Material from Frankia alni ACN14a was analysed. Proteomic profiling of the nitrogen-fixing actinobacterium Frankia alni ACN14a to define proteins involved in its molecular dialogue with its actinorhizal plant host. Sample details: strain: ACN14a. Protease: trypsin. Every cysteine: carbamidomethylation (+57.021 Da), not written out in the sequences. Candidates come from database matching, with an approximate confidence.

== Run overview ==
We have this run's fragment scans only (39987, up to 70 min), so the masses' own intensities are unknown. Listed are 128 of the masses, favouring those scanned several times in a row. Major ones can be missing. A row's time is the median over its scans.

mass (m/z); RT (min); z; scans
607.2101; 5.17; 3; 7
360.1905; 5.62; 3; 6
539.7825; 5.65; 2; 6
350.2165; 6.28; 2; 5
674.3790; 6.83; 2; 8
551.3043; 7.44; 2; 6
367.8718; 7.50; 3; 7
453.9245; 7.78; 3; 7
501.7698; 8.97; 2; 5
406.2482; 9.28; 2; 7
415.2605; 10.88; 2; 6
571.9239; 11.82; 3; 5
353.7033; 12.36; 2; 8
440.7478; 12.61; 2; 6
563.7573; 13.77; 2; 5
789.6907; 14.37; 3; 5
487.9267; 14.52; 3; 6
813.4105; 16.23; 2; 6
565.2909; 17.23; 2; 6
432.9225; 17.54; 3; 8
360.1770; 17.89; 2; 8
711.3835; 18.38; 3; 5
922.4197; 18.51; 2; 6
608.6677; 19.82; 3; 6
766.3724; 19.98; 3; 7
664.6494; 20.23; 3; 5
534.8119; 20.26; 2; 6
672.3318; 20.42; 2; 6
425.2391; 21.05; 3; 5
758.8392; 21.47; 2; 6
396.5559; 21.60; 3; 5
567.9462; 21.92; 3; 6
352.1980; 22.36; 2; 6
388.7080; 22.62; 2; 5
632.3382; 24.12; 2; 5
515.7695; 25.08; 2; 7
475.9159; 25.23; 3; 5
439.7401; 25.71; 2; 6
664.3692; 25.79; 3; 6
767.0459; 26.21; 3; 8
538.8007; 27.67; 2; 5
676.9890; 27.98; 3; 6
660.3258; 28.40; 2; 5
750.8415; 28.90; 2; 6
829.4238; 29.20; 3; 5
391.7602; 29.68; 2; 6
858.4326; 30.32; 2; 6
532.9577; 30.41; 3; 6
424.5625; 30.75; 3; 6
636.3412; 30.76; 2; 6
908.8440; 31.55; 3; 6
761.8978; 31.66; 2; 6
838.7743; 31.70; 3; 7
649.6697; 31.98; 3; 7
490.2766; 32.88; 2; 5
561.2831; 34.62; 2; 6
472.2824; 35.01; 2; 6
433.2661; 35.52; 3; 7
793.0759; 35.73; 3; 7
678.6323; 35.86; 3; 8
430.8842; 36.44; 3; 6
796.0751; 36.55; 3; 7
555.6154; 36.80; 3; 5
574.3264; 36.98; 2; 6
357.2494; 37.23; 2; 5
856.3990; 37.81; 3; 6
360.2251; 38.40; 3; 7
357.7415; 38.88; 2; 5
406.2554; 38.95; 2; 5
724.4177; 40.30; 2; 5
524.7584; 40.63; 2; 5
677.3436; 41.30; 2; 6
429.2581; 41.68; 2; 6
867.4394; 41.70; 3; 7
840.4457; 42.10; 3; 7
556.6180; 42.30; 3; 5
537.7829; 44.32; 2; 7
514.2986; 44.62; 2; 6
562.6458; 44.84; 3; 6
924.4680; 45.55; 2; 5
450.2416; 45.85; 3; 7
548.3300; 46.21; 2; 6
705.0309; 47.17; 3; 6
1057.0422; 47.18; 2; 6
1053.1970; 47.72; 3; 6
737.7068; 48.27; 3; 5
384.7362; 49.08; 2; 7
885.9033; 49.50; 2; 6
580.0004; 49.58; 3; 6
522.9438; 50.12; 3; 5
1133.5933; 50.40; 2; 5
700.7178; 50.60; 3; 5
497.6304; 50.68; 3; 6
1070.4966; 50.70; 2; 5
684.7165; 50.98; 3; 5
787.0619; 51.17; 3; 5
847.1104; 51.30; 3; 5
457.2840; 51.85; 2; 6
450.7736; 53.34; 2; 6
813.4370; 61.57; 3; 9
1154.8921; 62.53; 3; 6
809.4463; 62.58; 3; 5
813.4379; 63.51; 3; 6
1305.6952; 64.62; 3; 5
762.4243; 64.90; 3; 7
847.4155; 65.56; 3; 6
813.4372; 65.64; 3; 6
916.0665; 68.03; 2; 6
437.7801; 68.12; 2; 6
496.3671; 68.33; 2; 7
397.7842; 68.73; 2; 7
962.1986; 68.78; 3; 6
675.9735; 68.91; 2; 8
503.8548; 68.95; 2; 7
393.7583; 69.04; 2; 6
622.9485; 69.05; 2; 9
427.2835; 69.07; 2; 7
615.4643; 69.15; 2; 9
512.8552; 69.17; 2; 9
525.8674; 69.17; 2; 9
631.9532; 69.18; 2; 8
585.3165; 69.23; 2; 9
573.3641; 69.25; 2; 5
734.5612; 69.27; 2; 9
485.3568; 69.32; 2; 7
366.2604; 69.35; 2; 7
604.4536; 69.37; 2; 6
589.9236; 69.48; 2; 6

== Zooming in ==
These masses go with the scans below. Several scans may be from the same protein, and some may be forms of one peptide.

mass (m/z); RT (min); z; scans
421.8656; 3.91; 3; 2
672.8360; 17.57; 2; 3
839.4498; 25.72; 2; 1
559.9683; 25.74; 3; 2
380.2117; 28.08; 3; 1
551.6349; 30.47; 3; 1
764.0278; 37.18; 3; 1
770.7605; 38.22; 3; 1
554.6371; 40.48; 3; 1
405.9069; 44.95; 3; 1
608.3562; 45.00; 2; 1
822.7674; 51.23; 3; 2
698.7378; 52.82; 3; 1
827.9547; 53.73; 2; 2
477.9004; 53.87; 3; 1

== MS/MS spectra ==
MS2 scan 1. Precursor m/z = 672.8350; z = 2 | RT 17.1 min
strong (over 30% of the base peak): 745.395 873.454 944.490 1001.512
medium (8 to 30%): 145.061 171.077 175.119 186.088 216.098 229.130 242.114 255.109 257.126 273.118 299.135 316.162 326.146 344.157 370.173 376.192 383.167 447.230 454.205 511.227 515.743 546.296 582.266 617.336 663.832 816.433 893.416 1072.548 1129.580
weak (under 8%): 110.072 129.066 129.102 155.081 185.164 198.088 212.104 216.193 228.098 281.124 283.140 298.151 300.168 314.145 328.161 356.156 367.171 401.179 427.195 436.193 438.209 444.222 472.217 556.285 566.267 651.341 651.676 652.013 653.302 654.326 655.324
Candidates:
  SGAGAGAGAAGAVAGGSR, probability 99%
Fragment matches: 129.066 [int. GA], 145.061 [b2], 175.119 [y1], 186.088 [int. GAG], 198.088 [b3-H2O], 216.098 [b3], 255.109 [b4-H2O], 257.126 [int. GAGA], 273.118 [b4], 316.162 [a5], 326.146 [b5-H2O], 344.157 [b5], 376.192 [y4], 383.167 [b6-H2O], 401.179 [b6], 444.222 [a7], 447.230 [y5], 454.205 [b7-H2O], 472.217 [b7], 511.227 [b8-H2O], 546.296 [y6], 556.285 [y15-H2O^2], 582.266 [b9-H2O], 617.336 [y7], 653.302 [b10-H2O], 663.832 [p-H2O^2], 745.395 [y9], 816.433 [y10], 873.454 [y11], 944.490 [y12], 1001.512 [y13], 1072.548 [y14], 1129.580 [y15]

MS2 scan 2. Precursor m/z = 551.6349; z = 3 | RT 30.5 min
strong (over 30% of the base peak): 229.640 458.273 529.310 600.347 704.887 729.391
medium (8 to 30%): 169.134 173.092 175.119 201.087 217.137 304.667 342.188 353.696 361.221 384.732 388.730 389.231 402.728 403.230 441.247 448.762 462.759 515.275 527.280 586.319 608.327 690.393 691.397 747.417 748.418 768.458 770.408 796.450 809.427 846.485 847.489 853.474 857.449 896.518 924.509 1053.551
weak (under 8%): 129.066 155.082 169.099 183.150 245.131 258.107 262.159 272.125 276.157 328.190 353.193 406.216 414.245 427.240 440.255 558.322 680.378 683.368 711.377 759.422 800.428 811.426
Candidates:
  LMNRAPLGAEAAPSVR, probability 99%
Fragment matches: 129.066 [int. GA], 169.099 [int. AP], 173.092 [int. AE-CO], 175.119 [y1], 201.087 [int. AE], 217.137 [a2], 229.640 [y4^2], 245.131 [b2], 258.107 [int. GAE], 272.125 [int. AEA], 342.188 [b6^2], 361.221 [y3], 427.240 [b8^2], 441.247 [y4-NH3], 458.273 [y4], 462.759 [b9^2], 515.275 [b4], 527.280 [b10^2], 529.310 [y5], 558.322 [a5], 586.319 [b5], 600.347 [y6], 683.368 [b6], 704.887 [y14^2], 711.377 [y7-H2O], 729.391 [y7], 768.458 [a7], 770.408 [y15^2], 796.450 [b7], 800.428 [y8], 853.474 [b8], 857.449 [y9], 896.518 [a9], 924.509 [b9], 1053.551 [b10]
Probable co-eluting peptide: RLSGHGPVVGPAFTVR, charge 3, m/z 550.65; its peaks: 414.245 [b4], 608.327 [b6], 690.393 [y6], 747.417 [y7], 846.485 [y8]

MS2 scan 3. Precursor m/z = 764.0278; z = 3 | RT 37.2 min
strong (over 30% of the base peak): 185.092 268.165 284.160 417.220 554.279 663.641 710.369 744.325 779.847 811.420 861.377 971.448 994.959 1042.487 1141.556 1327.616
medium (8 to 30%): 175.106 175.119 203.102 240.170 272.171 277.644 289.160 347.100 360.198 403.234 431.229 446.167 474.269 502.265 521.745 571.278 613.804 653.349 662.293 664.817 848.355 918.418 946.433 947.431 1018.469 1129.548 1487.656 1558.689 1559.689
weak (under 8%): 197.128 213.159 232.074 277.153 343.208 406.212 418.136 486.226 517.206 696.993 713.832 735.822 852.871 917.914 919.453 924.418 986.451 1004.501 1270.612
Candidates:
  TTVPGLYACGEVACTGVHGANR, probability 99%
Fragment matches: 175.106 [a2], 175.119 [y1], 185.092 [b2-H2O], 197.128 [int. VP], 203.102 [b2], 232.074 [int. AC], 268.165 [int. PGL], 277.153 [int. LY], 277.644 [y5^2], 284.160 [b3-H2O], 289.160 [y2], 347.100 [int. CGE], 360.198 [y3], 406.212 [y8^2], 417.220 [y4], 418.136 [int. ACGE], 431.229 [int. PGLY], 486.226 [y9^2], 502.265 [int. PGLYA], 521.745 [y10^2], 554.279 [y5], 571.278 [y11^2], 653.349 [y6], 662.293 [int. PGLYAC], 663.641 [y19^3], 710.369 [y7], 735.822 [y14-NH3^2], 744.325 [y14^2], 779.847 [y15^2], 811.420 [y8], 852.871 [y16-NH3^2], 861.377 [y16^2], 917.914 [y17^2], 918.418 [y17^2+i], 946.433 [y18^2], 971.448 [y9], 986.451 [y19-NH3^2], 994.959 [y19^2], 1042.487 [y10], 1141.556 [y11], 1327.616 [y13], 1487.656 [y14], 1558.689 [y15], 1559.689 [y15+i]

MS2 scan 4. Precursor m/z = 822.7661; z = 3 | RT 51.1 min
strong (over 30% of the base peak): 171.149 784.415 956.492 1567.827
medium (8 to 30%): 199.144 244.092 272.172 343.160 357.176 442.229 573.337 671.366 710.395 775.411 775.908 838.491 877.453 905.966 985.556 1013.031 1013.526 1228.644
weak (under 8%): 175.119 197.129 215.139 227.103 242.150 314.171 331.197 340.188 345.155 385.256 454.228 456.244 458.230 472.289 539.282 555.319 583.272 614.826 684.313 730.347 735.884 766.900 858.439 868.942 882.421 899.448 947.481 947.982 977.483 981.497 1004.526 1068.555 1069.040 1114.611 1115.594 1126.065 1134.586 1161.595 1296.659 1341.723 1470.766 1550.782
Candidates:
  VVDQLTGWPELNEFKHTSIPR, probability 99%
Fragment matches: 171.149 [a2], 175.119 [y1], 197.129 [int. LT-H2O], 199.144 [b2], 215.139 [int. LT], 227.103 [int. PE], 242.150 [int. QL], 244.092 [int. DQ], 272.172 [y2], 314.171 [b3], 340.188 [int. PEL], 343.160 [int. VDQ], 345.155 [int. TGW], 357.176 [int. DQL], 385.256 [y3], 442.229 [b4], 454.228 [int. PELN], 456.244 [int. VDQL], 472.289 [y4], 555.319 [b5], 573.337 [y5], 583.272 [int. PELNE], 614.826 [y10^2], 671.366 [y11^2], 710.395 [y6], 735.884 [y12^2], 775.411 [y13-H2O^2], 775.908 [y13-NH3^2], 784.415 [y13^2], 838.491 [y7], 868.942 [y14-NH3^2], 877.453 [y14^2], 905.966 [y15^2], 947.481 [b16^2], 947.982 [y16-NH3^2], 956.492 [y16^2], 985.556 [y8], 1004.526 [y17-NH3^2], 1013.031 [y17^2], 1013.526 [y17^2+i], 1068.555 [y18-NH3^2], 1114.611 [y9], 1126.065 [y19-NH3^2], 1134.586 [y19^2], 1228.644 [y10], 1341.723 [y11], 1470.766 [y12], 1550.782 [y13-NH3], 1567.827 [y13]

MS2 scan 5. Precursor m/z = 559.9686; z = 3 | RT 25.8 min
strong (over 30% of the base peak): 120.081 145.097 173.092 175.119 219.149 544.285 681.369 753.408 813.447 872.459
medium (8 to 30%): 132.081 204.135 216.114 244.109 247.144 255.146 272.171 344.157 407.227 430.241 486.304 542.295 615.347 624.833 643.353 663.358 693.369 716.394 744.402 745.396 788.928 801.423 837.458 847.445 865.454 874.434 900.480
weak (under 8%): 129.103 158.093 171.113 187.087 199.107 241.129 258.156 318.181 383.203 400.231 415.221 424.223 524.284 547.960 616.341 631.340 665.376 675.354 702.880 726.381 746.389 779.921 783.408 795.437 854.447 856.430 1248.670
Candidates:
  TATRPPGPSPTETLPR, probability 99%
Fragment matches: 145.097 [a2], 158.093 [y1-NH3], 171.113 [int. PT-CO], 173.092 [b2], 175.119 [y1], 199.107 [int. PT], 255.146 [y2-NH3], 258.156 [int. TR], 272.171 [y2], 407.227 [y7^2], 424.223 [b9-H2O^2], 430.241 [b4], 486.304 [y4], 615.347 [y5], 624.833 [y12^2], 663.358 [b7-H2O], 681.369 [b7], 702.880 [y13^2], 716.394 [y6], 744.402 [y14-H2O^2], 753.408 [y14^2], 779.921 [y15-H2O^2], 788.928 [y15^2], 795.437 [y7-H2O], 813.447 [y7], 837.458 [a9], 847.445 [b9-H2O], 865.454 [b9], 900.480 [y8], 1248.670 [y12]
Probable co-eluting peptide: FVAGTVGSPGAR, charge 2, m/z 559.80; its peaks: 247.144 [b2], 318.181 [b3], 400.231 [y4], 544.285 [y6], 643.353 [y7], 801.423 [y9], 872.459 [y10]

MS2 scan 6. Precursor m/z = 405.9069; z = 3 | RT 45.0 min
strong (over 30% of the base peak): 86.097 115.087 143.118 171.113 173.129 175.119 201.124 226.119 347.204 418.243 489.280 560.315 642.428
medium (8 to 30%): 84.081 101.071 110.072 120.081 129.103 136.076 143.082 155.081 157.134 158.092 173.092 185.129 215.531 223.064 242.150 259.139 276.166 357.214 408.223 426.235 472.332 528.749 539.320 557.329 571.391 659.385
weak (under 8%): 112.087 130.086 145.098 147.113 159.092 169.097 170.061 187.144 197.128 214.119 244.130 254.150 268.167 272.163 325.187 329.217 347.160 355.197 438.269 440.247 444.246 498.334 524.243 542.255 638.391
Candidates:
  TVATALVAAAATR, probability 99%
Fragment matches: 86.097 [L/I immonium], 112.087 [R-NH3 immonium], 115.087 [int. AA-CO], 143.082 [int. AA], 143.118 [int. VA-CO], 145.098 [int. AT-CO], 155.081 [int. AT-H2O], 157.134 [int. AL-CO], 158.092 [y1-NH3], 171.113 [int. VA], 173.092 [int. AT], 173.129 [a2], 175.119 [y1], 185.129 [int. AL], 201.124 [b2], 214.119 [int. AAA], 226.119 [int. ATA-H2O], 242.150 [int. VAA], 244.130 [int. ATA], 254.150 [b3-H2O], 259.139 [y2-NH3], 272.163 [b3], 276.166 [y2], 347.204 [y3], 355.197 [b4-H2O], 357.214 [int. ATAL], 418.243 [y4], 426.235 [b5-H2O], 444.246 [b5], 489.280 [y5], 539.320 [b6-H2O], 557.329 [b6], 560.315 [y6], 638.391 [b7-H2O], 659.385 [y7]

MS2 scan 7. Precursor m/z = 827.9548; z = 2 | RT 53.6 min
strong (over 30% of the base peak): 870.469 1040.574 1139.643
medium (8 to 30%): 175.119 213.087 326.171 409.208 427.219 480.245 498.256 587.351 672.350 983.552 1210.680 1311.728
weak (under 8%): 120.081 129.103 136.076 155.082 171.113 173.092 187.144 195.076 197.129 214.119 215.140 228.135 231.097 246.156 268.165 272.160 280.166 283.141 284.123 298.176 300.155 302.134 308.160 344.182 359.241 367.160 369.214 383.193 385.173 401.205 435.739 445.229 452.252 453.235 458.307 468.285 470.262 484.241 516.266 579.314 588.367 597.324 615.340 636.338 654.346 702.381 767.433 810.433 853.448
Candidates:
  ETLTAVGLPADEVLAR, probability 99%
Fragment matches: 155.082 [int. TA-H2O], 171.113 [int. AV], 173.092 [int. TA], 175.119 [y1], 187.144 [int. TL-CO], 197.129 [int. TL-H2O], 213.087 [b2-H2O], 215.140 [int. TL], 228.135 [int. AVG], 231.097 [b2], 246.156 [y2], 268.165 [int. GLP], 272.160 [int. TAV], 284.123 [int. PAD], 326.171 [b3-H2O], 344.182 [b3], 359.241 [y3], 427.219 [b4-H2O], 435.739 [y8^2], 445.229 [b4], 458.307 [y4], 498.256 [b5-H2O], 516.266 [b5], 587.351 [y5], 597.324 [b6-H2O], 615.340 [b6], 654.346 [b7-H2O], 702.381 [y6], 767.433 [b8-H2O], 853.448 [y8-NH3], 870.469 [y8], 983.552 [y9], 1040.574 [y10], 1139.643 [y11], 1210.680 [y12], 1311.728 [y13]

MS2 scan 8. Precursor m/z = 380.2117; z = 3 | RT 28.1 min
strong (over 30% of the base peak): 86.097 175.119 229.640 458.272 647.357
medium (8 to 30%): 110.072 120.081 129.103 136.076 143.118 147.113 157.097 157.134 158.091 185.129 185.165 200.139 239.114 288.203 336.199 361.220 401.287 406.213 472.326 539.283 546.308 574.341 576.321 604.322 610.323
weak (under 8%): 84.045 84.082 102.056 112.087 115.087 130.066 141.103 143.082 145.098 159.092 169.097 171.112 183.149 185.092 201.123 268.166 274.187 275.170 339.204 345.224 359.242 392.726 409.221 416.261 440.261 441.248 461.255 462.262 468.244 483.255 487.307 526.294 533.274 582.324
Against scan 2, the neutral mass is about 514.27 Da lighter. The peaks in common include that scan's y1, y3, y4 and y4^2. Moved by the same mass: that scan's b6 to 169.097 (b2 here), b8 to 339.204 (b4 here), b10 to 539.283 (b6 here).
Candidates:
  APLGAEAAPSVR, probability 99%
Fragment matches: 84.045 [E-H2O immonium], 86.097 [L/I immonium], 102.056 [E immonium], 112.087 [R-NH3 immonium], 115.087 [int. AA-CO], 141.103 [a2], 143.082 [int. AA], 143.118 [int. LG-CO], 157.097 [int. PS-CO], 158.091 [y1-NH3], 169.097 [b2], 171.112 [int. LG], 175.119 [y1], 185.092 [int. PS], 229.640 [y4^2], 268.166 [int. PLG], 274.187 [y2], 339.204 [b4], 361.220 [y3], 440.261 [y4-H2O], 441.248 [y4-NH3], 458.272 [y4], 468.244 [int. PLGAE], 539.283 [b6], 582.324 [a7], 610.323 [b7]
Probable co-eluting peptide: IAGIMGAK, charge 2, m/z 380.72; its peaks: 147.113 [y1], 185.129 [b2], 275.170 [y3], 406.213 [y4], 576.321 [y6], 647.357 [y7]

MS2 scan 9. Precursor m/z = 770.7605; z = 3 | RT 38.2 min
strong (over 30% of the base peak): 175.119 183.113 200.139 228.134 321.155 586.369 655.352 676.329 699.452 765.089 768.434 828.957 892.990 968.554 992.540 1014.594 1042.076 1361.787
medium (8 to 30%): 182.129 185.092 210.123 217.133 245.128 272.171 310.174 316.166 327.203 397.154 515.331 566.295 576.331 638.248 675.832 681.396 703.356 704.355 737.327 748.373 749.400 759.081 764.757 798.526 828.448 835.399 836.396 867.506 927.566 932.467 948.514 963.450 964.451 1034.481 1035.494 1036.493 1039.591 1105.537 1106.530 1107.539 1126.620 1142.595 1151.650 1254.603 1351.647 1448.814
Candidates:
  QVVAQGAHASPLHSEVLALQVR, probability 99%
Fragment matches: 175.119 [y1], 185.092 [int. SP], 200.139 [a2], 210.123 [b2-H2O], 228.134 [b2], 310.174 [b3-NH3], 327.203 [b3], 515.331 [y4], 566.295 [b6-NH3], 576.331 [y10^2], 586.369 [y5], 681.396 [y12^2], 699.452 [y6], 748.373 [b15-NH3^2], 764.757 [p-H2O^3], 765.089 [p-NH3^3], 798.526 [y7], 828.957 [y15^2], 892.990 [y17^2], 927.566 [y8], 932.467 [b10-NH3], 948.514 [y18-NH3^2], 992.540 [y19^2], 1014.594 [y9], 1042.076 [y20^2], 1142.595 [b12-NH3], 1151.650 [y10], 1361.787 [y12], 1448.814 [y13]
Probable co-eluting peptide: EPGMSATVLPPAGGTR, charge 2, m/z 770.89; its peaks: 655.352 [y7], 768.434 [y8], 867.506 [y9], 968.554 [y10], 1039.591 [y11], 1126.620 [y12]

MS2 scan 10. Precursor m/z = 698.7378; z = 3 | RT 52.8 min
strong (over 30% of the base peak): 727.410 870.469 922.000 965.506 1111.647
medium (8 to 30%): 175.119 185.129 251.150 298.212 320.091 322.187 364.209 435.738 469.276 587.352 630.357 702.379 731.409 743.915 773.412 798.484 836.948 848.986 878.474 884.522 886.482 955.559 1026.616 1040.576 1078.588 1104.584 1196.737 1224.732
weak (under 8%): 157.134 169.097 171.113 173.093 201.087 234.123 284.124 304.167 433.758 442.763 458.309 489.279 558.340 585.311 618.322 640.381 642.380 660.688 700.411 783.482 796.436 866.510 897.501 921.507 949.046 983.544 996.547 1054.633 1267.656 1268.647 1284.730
Relative to scan 7, the neutral mass is about 439.30 Da heavier. The peaks in common include scan 7's y1, y4, y5, y6, y8, y8^2, y9 and y10. Shifted by that mass: that scan's b4 to 884.522 (b8 here), b5 to 955.559 (b9 here), b6 to 1054.633 (b10 here).
Candidates:
  AVIRETLTAVGLPADEVLAR, probability 99%
Fragment matches: 157.134 [int. LA-CO], 169.097 [int. PA], 171.113 [b2], 173.093 [int. TA], 175.119 [y1], 185.129 [int. LA], 284.124 [int. PAD], 433.758 [b8-H2O^2], 435.738 [y8^2], 442.763 [b8^2], 458.309 [y4], 469.276 [b9-H2O^2], 587.352 [y5], 702.379 [y6], 773.412 [y7], 866.510 [b8-H2O], 870.469 [y8], 884.522 [b8], 955.559 [b9], 983.544 [y9], 1040.576 [y10], 1054.633 [b10], 1111.647 [b11], 1196.737 [a12], 1224.732 [b12]

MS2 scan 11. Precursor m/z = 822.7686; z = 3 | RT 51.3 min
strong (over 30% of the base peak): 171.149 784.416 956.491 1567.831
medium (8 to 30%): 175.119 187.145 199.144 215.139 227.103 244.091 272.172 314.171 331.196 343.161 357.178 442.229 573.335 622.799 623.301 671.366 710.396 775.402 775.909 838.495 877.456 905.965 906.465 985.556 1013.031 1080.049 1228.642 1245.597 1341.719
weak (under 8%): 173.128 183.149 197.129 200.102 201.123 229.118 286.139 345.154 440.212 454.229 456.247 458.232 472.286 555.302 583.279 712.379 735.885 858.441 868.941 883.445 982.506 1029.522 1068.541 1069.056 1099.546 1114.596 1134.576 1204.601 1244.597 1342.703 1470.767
Same precursor as scan 4 and at about the same time. Recurring here: scan 4's y12^2, y13, y13^2, y14^2, y15^2, y16^2, y17^2 and y19^2.
Candidates:
  VVDQLTGWPELNEFKHTSIPR, probability 90%
Fragment matches: 171.149 [a2], 173.128 [int. SI-CO], 175.119 [y1], 187.145 [int. LT-CO], 197.129 [int. LT-H2O], 199.144 [b2], 201.123 [int. SI], 215.139 [int. LT], 227.103 [int. PE], 244.091 [int. DQ], 272.172 [y2], 314.171 [b3], 343.161 [int. VDQ], 345.154 [int. TGW], 357.178 [int. DQL], 442.229 [b4], 454.229 [int. PELN], 456.247 [int. VDQL], 472.286 [y4], 573.335 [y5], 671.366 [y11^2], 710.396 [y6], 735.885 [y12^2], 775.402 [y13-H2O^2], 775.909 [y13-NH3^2], 784.416 [y13^2], 838.495 [y7], 868.941 [y14-NH3^2], 877.456 [y14^2], 905.965 [y15^2], 906.465 [y15^2+i], 956.491 [y16^2], 985.556 [y8], 1013.031 [y17^2], 1068.541 [y18-NH3^2], 1114.596 [y9], 1134.576 [y19^2], 1228.642 [y10], 1341.719 [y11], 1470.767 [y12], 1567.831 [y13]

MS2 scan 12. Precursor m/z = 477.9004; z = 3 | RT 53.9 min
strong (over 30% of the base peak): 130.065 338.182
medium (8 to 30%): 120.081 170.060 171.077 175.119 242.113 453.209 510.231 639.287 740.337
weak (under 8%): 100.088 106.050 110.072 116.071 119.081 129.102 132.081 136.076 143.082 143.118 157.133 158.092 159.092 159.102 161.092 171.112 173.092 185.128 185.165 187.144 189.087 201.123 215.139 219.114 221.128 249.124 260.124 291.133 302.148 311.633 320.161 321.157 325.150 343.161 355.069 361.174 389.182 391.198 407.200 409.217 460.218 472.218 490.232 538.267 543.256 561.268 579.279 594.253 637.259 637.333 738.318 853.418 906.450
Candidates:
  TSATFAITWDYR, probability 99%
Fragment matches: 120.081 [F immonium], 136.076 [Y immonium], 157.133 [int. AI-CO], 158.092 [y1-NH3], 159.092 [W immonium], 161.092 [a2], 171.077 [b2-H2O], 173.092 [int. AT], 175.119 [y1], 185.128 [int. AI], 187.144 [int. IT-CO], 189.087 [b2], 215.139 [int. IT], 219.114 [int. FA], 221.128 [int. TF-CO], 242.113 [b3-H2O], 249.124 [int. TF], 260.124 [b3], 302.148 [int. ATF-H2O], 311.633 [y4-NH3^2], 320.161 [int. ATF], 321.157 [y2-NH3], 338.182 [y2], 343.161 [b4-H2O], 361.174 [b4], 391.198 [int. ATFA], 453.209 [y3], 490.232 [b5-H2O], 561.268 [b6-H2O], 579.279 [b6], 639.287 [y4], 740.337 [y5], 853.418 [y6], 906.450 [y7-H2O]

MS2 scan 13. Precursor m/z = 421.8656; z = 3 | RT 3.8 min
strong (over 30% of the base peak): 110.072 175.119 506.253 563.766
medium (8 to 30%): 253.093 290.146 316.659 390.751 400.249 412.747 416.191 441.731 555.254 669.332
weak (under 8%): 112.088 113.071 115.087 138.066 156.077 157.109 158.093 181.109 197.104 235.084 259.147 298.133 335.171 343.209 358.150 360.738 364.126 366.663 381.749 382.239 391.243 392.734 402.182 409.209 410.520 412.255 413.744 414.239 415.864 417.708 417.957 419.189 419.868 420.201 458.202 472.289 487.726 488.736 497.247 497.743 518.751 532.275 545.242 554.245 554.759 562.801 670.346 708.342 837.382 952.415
Candidates:
  HDEGRHLEDR, probability 99%
Fragment matches: 110.072 [H immonium], 112.088 [R-NH3 immonium], 157.109 [y1-H2O], 158.093 [y1-NH3], 175.119 [y1], 235.084 [b2-H2O], 253.093 [b2], 290.146 [y2], 298.133 [b5^2], 335.171 [y5^2], 358.150 [b6-NH3^2], 364.126 [b3-H2O], 366.663 [b6^2], 415.864 [p-H2O^3], 416.191 [p-NH3^3], 419.189 [y3], 441.731 [y7^2], 458.202 [int. DEGR], 487.726 [b8^2], 497.247 [y8-H2O^2], 497.743 [y8-NH3^2], 506.253 [y8^2], 532.275 [y4], 545.242 [b9^2], 554.759 [y9-H2O^2], 555.254 [y9-NH3^2], 563.766 [y9^2], 669.332 [y5]

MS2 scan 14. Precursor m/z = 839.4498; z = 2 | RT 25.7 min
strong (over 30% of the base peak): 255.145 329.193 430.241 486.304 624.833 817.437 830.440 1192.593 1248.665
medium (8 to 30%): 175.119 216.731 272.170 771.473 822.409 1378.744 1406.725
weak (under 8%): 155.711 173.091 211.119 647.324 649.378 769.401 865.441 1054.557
Same neutral mass as scan 5, in a different charge state and at about the same time. Recurring here: that scan's b2, b4, b9, y1, y2, y4, y12 and y12^2.
Candidates:
  TATRPPGPSPTETLPR, probability 99%
Fragment matches: 173.091 [b2], 175.119 [y1], 255.145 [y2-NH3], 272.170 [y2], 329.193 [int. ATR], 430.241 [b4], 486.304 [y4], 624.833 [y12^2], 647.324 [b13^2], 830.440 [p-H2O^2], 865.441 [b9], 1054.557 [y10], 1192.593 [b12], 1248.665 [y12], 1406.725 [b14]

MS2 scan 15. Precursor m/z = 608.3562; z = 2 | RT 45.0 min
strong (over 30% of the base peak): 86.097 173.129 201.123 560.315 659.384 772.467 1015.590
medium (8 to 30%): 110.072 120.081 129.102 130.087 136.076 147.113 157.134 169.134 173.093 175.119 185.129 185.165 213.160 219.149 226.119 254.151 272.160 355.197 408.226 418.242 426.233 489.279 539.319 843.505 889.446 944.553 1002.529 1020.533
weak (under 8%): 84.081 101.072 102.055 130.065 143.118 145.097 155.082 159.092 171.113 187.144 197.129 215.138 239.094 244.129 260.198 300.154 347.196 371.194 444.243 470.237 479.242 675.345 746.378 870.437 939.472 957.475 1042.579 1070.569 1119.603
Same neutral mass as scan 6, at another charge and at about the same time. The peaks in common include scan 6's b2, b3, b5, y1, y4, y5, y6 and y7.
Candidates:
  TVATALVAAAATR, probability 99%
Fragment matches: 86.097 [L/I immonium], 143.118 [int. VA-CO], 145.097 [int. AT-CO], 155.082 [int. AT-H2O], 157.134 [int. AL-CO], 171.113 [int. VA], 173.093 [int. AT], 173.129 [a2], 175.119 [y1], 185.129 [int. AL], 185.165 [int. LV-CO], 201.123 [b2], 213.160 [int. LV], 226.119 [int. ATA-H2O], 244.129 [int. ATA], 254.151 [b3-H2O], 272.160 [b3], 355.197 [b4-H2O], 418.242 [y4], 426.233 [b5-H2O], 444.243 [b5], 489.279 [y5], 539.319 [b6-H2O], 560.315 [y6], 659.384 [y7], 772.467 [y8], 843.505 [y9], 944.553 [y10], 1015.590 [y11]

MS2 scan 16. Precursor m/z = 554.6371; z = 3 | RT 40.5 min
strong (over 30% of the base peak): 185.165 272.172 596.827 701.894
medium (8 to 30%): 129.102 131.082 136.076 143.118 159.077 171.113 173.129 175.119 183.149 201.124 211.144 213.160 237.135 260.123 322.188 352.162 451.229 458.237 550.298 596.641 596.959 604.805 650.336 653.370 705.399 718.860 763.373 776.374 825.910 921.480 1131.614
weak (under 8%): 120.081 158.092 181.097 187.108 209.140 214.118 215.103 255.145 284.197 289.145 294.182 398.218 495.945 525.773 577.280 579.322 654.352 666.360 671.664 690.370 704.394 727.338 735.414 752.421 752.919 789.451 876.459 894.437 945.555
Candidates:
  SATPLPVRLPGDGEPR, probability 99%
Fragment matches: 131.082 [a2], 158.092 [y1-NH3], 159.077 [b2], 175.119 [y1], 183.149 [int. PL-CO], 211.144 [int. PL], 255.145 [y2-NH3], 260.123 [b3], 272.172 [y2], 458.237 [y4], 596.827 [y11^2], 653.370 [y12^2], 701.894 [y13^2], 727.338 [y7], 752.421 [y14^2], 752.919 [y14^2+i]

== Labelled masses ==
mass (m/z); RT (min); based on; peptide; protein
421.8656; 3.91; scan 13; HDEGRHLEDR; DSBA-like thioredoxin domain-containing protein (Q0RNC5)
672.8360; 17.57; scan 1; SGAGAGAGAAGAVAGGSR; Protein kinase domain-containing protein (Q0RFF1)
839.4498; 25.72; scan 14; TATRPPGPSPTETLPR; Protein kinase domain-containing protein (Q0RFF1)
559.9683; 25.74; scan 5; TATRPPGPSPTETLPR; Protein kinase domain-containing protein (Q0RFF1)
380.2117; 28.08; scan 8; APLGAEAAPSVR; DSBA-like thioredoxin domain-containing protein (Q0RNC5)
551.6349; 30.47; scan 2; LMNRAPLGAEAAPSVR; DSBA-like thioredoxin domain-containing protein (Q0RNC5)
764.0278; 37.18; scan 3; TTVPGLYACGEVACTGVHGANR; nadB
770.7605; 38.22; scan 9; QVVAQGAHASPLHSEVLALQVR; Protein kinase domain-containing protein (Q0RFF1)
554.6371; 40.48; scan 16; SATPLPVRLPGDGEPR; Protein kinase domain-containing protein (Q0RFF1)
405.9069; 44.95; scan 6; TVATALVAAAATR; nadB
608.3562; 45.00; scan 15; TVATALVAAAATR; nadB
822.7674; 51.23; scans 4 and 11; VVDQLTGWPELNEFKHTSIPR; DSBA-like thioredoxin domain-containing protein (Q0RNC5)
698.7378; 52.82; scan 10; AVIRETLTAVGLPADEVLAR; DSBA-like thioredoxin domain-containing protein (Q0RNC5)
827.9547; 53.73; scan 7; ETLTAVGLPADEVLAR; DSBA-like thioredoxin domain-containing protein (Q0RNC5)
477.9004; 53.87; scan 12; TSATFAITWDYR; DSBA-like thioredoxin domain-containing protein (Q0RNC5)

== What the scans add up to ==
- Scans 1, 5, 9, 14 and 16: 4 peptides of Protein kinase domain-containing protein (FRAAL5154, Q0RFF1). These scans cover residues 245-276, 443-460 and 627-648 of its 709 residues.
- Scans 2, 4, 7, 8, 10, 11, 12 and 13: 7 peptides of DSBA-like thioredoxin domain-containing protein (FRAAL2315, Q0RNC5). These scans cover residues 12-23, 104-133, 172-187 and 192-212 of its 212 residues.
- Scans 3, 6 and 15: 2 peptides of L-aspartate oxidase (nadB, Q0RB92). These scans cover residues 383-404 and 509-521 of its 566 residues.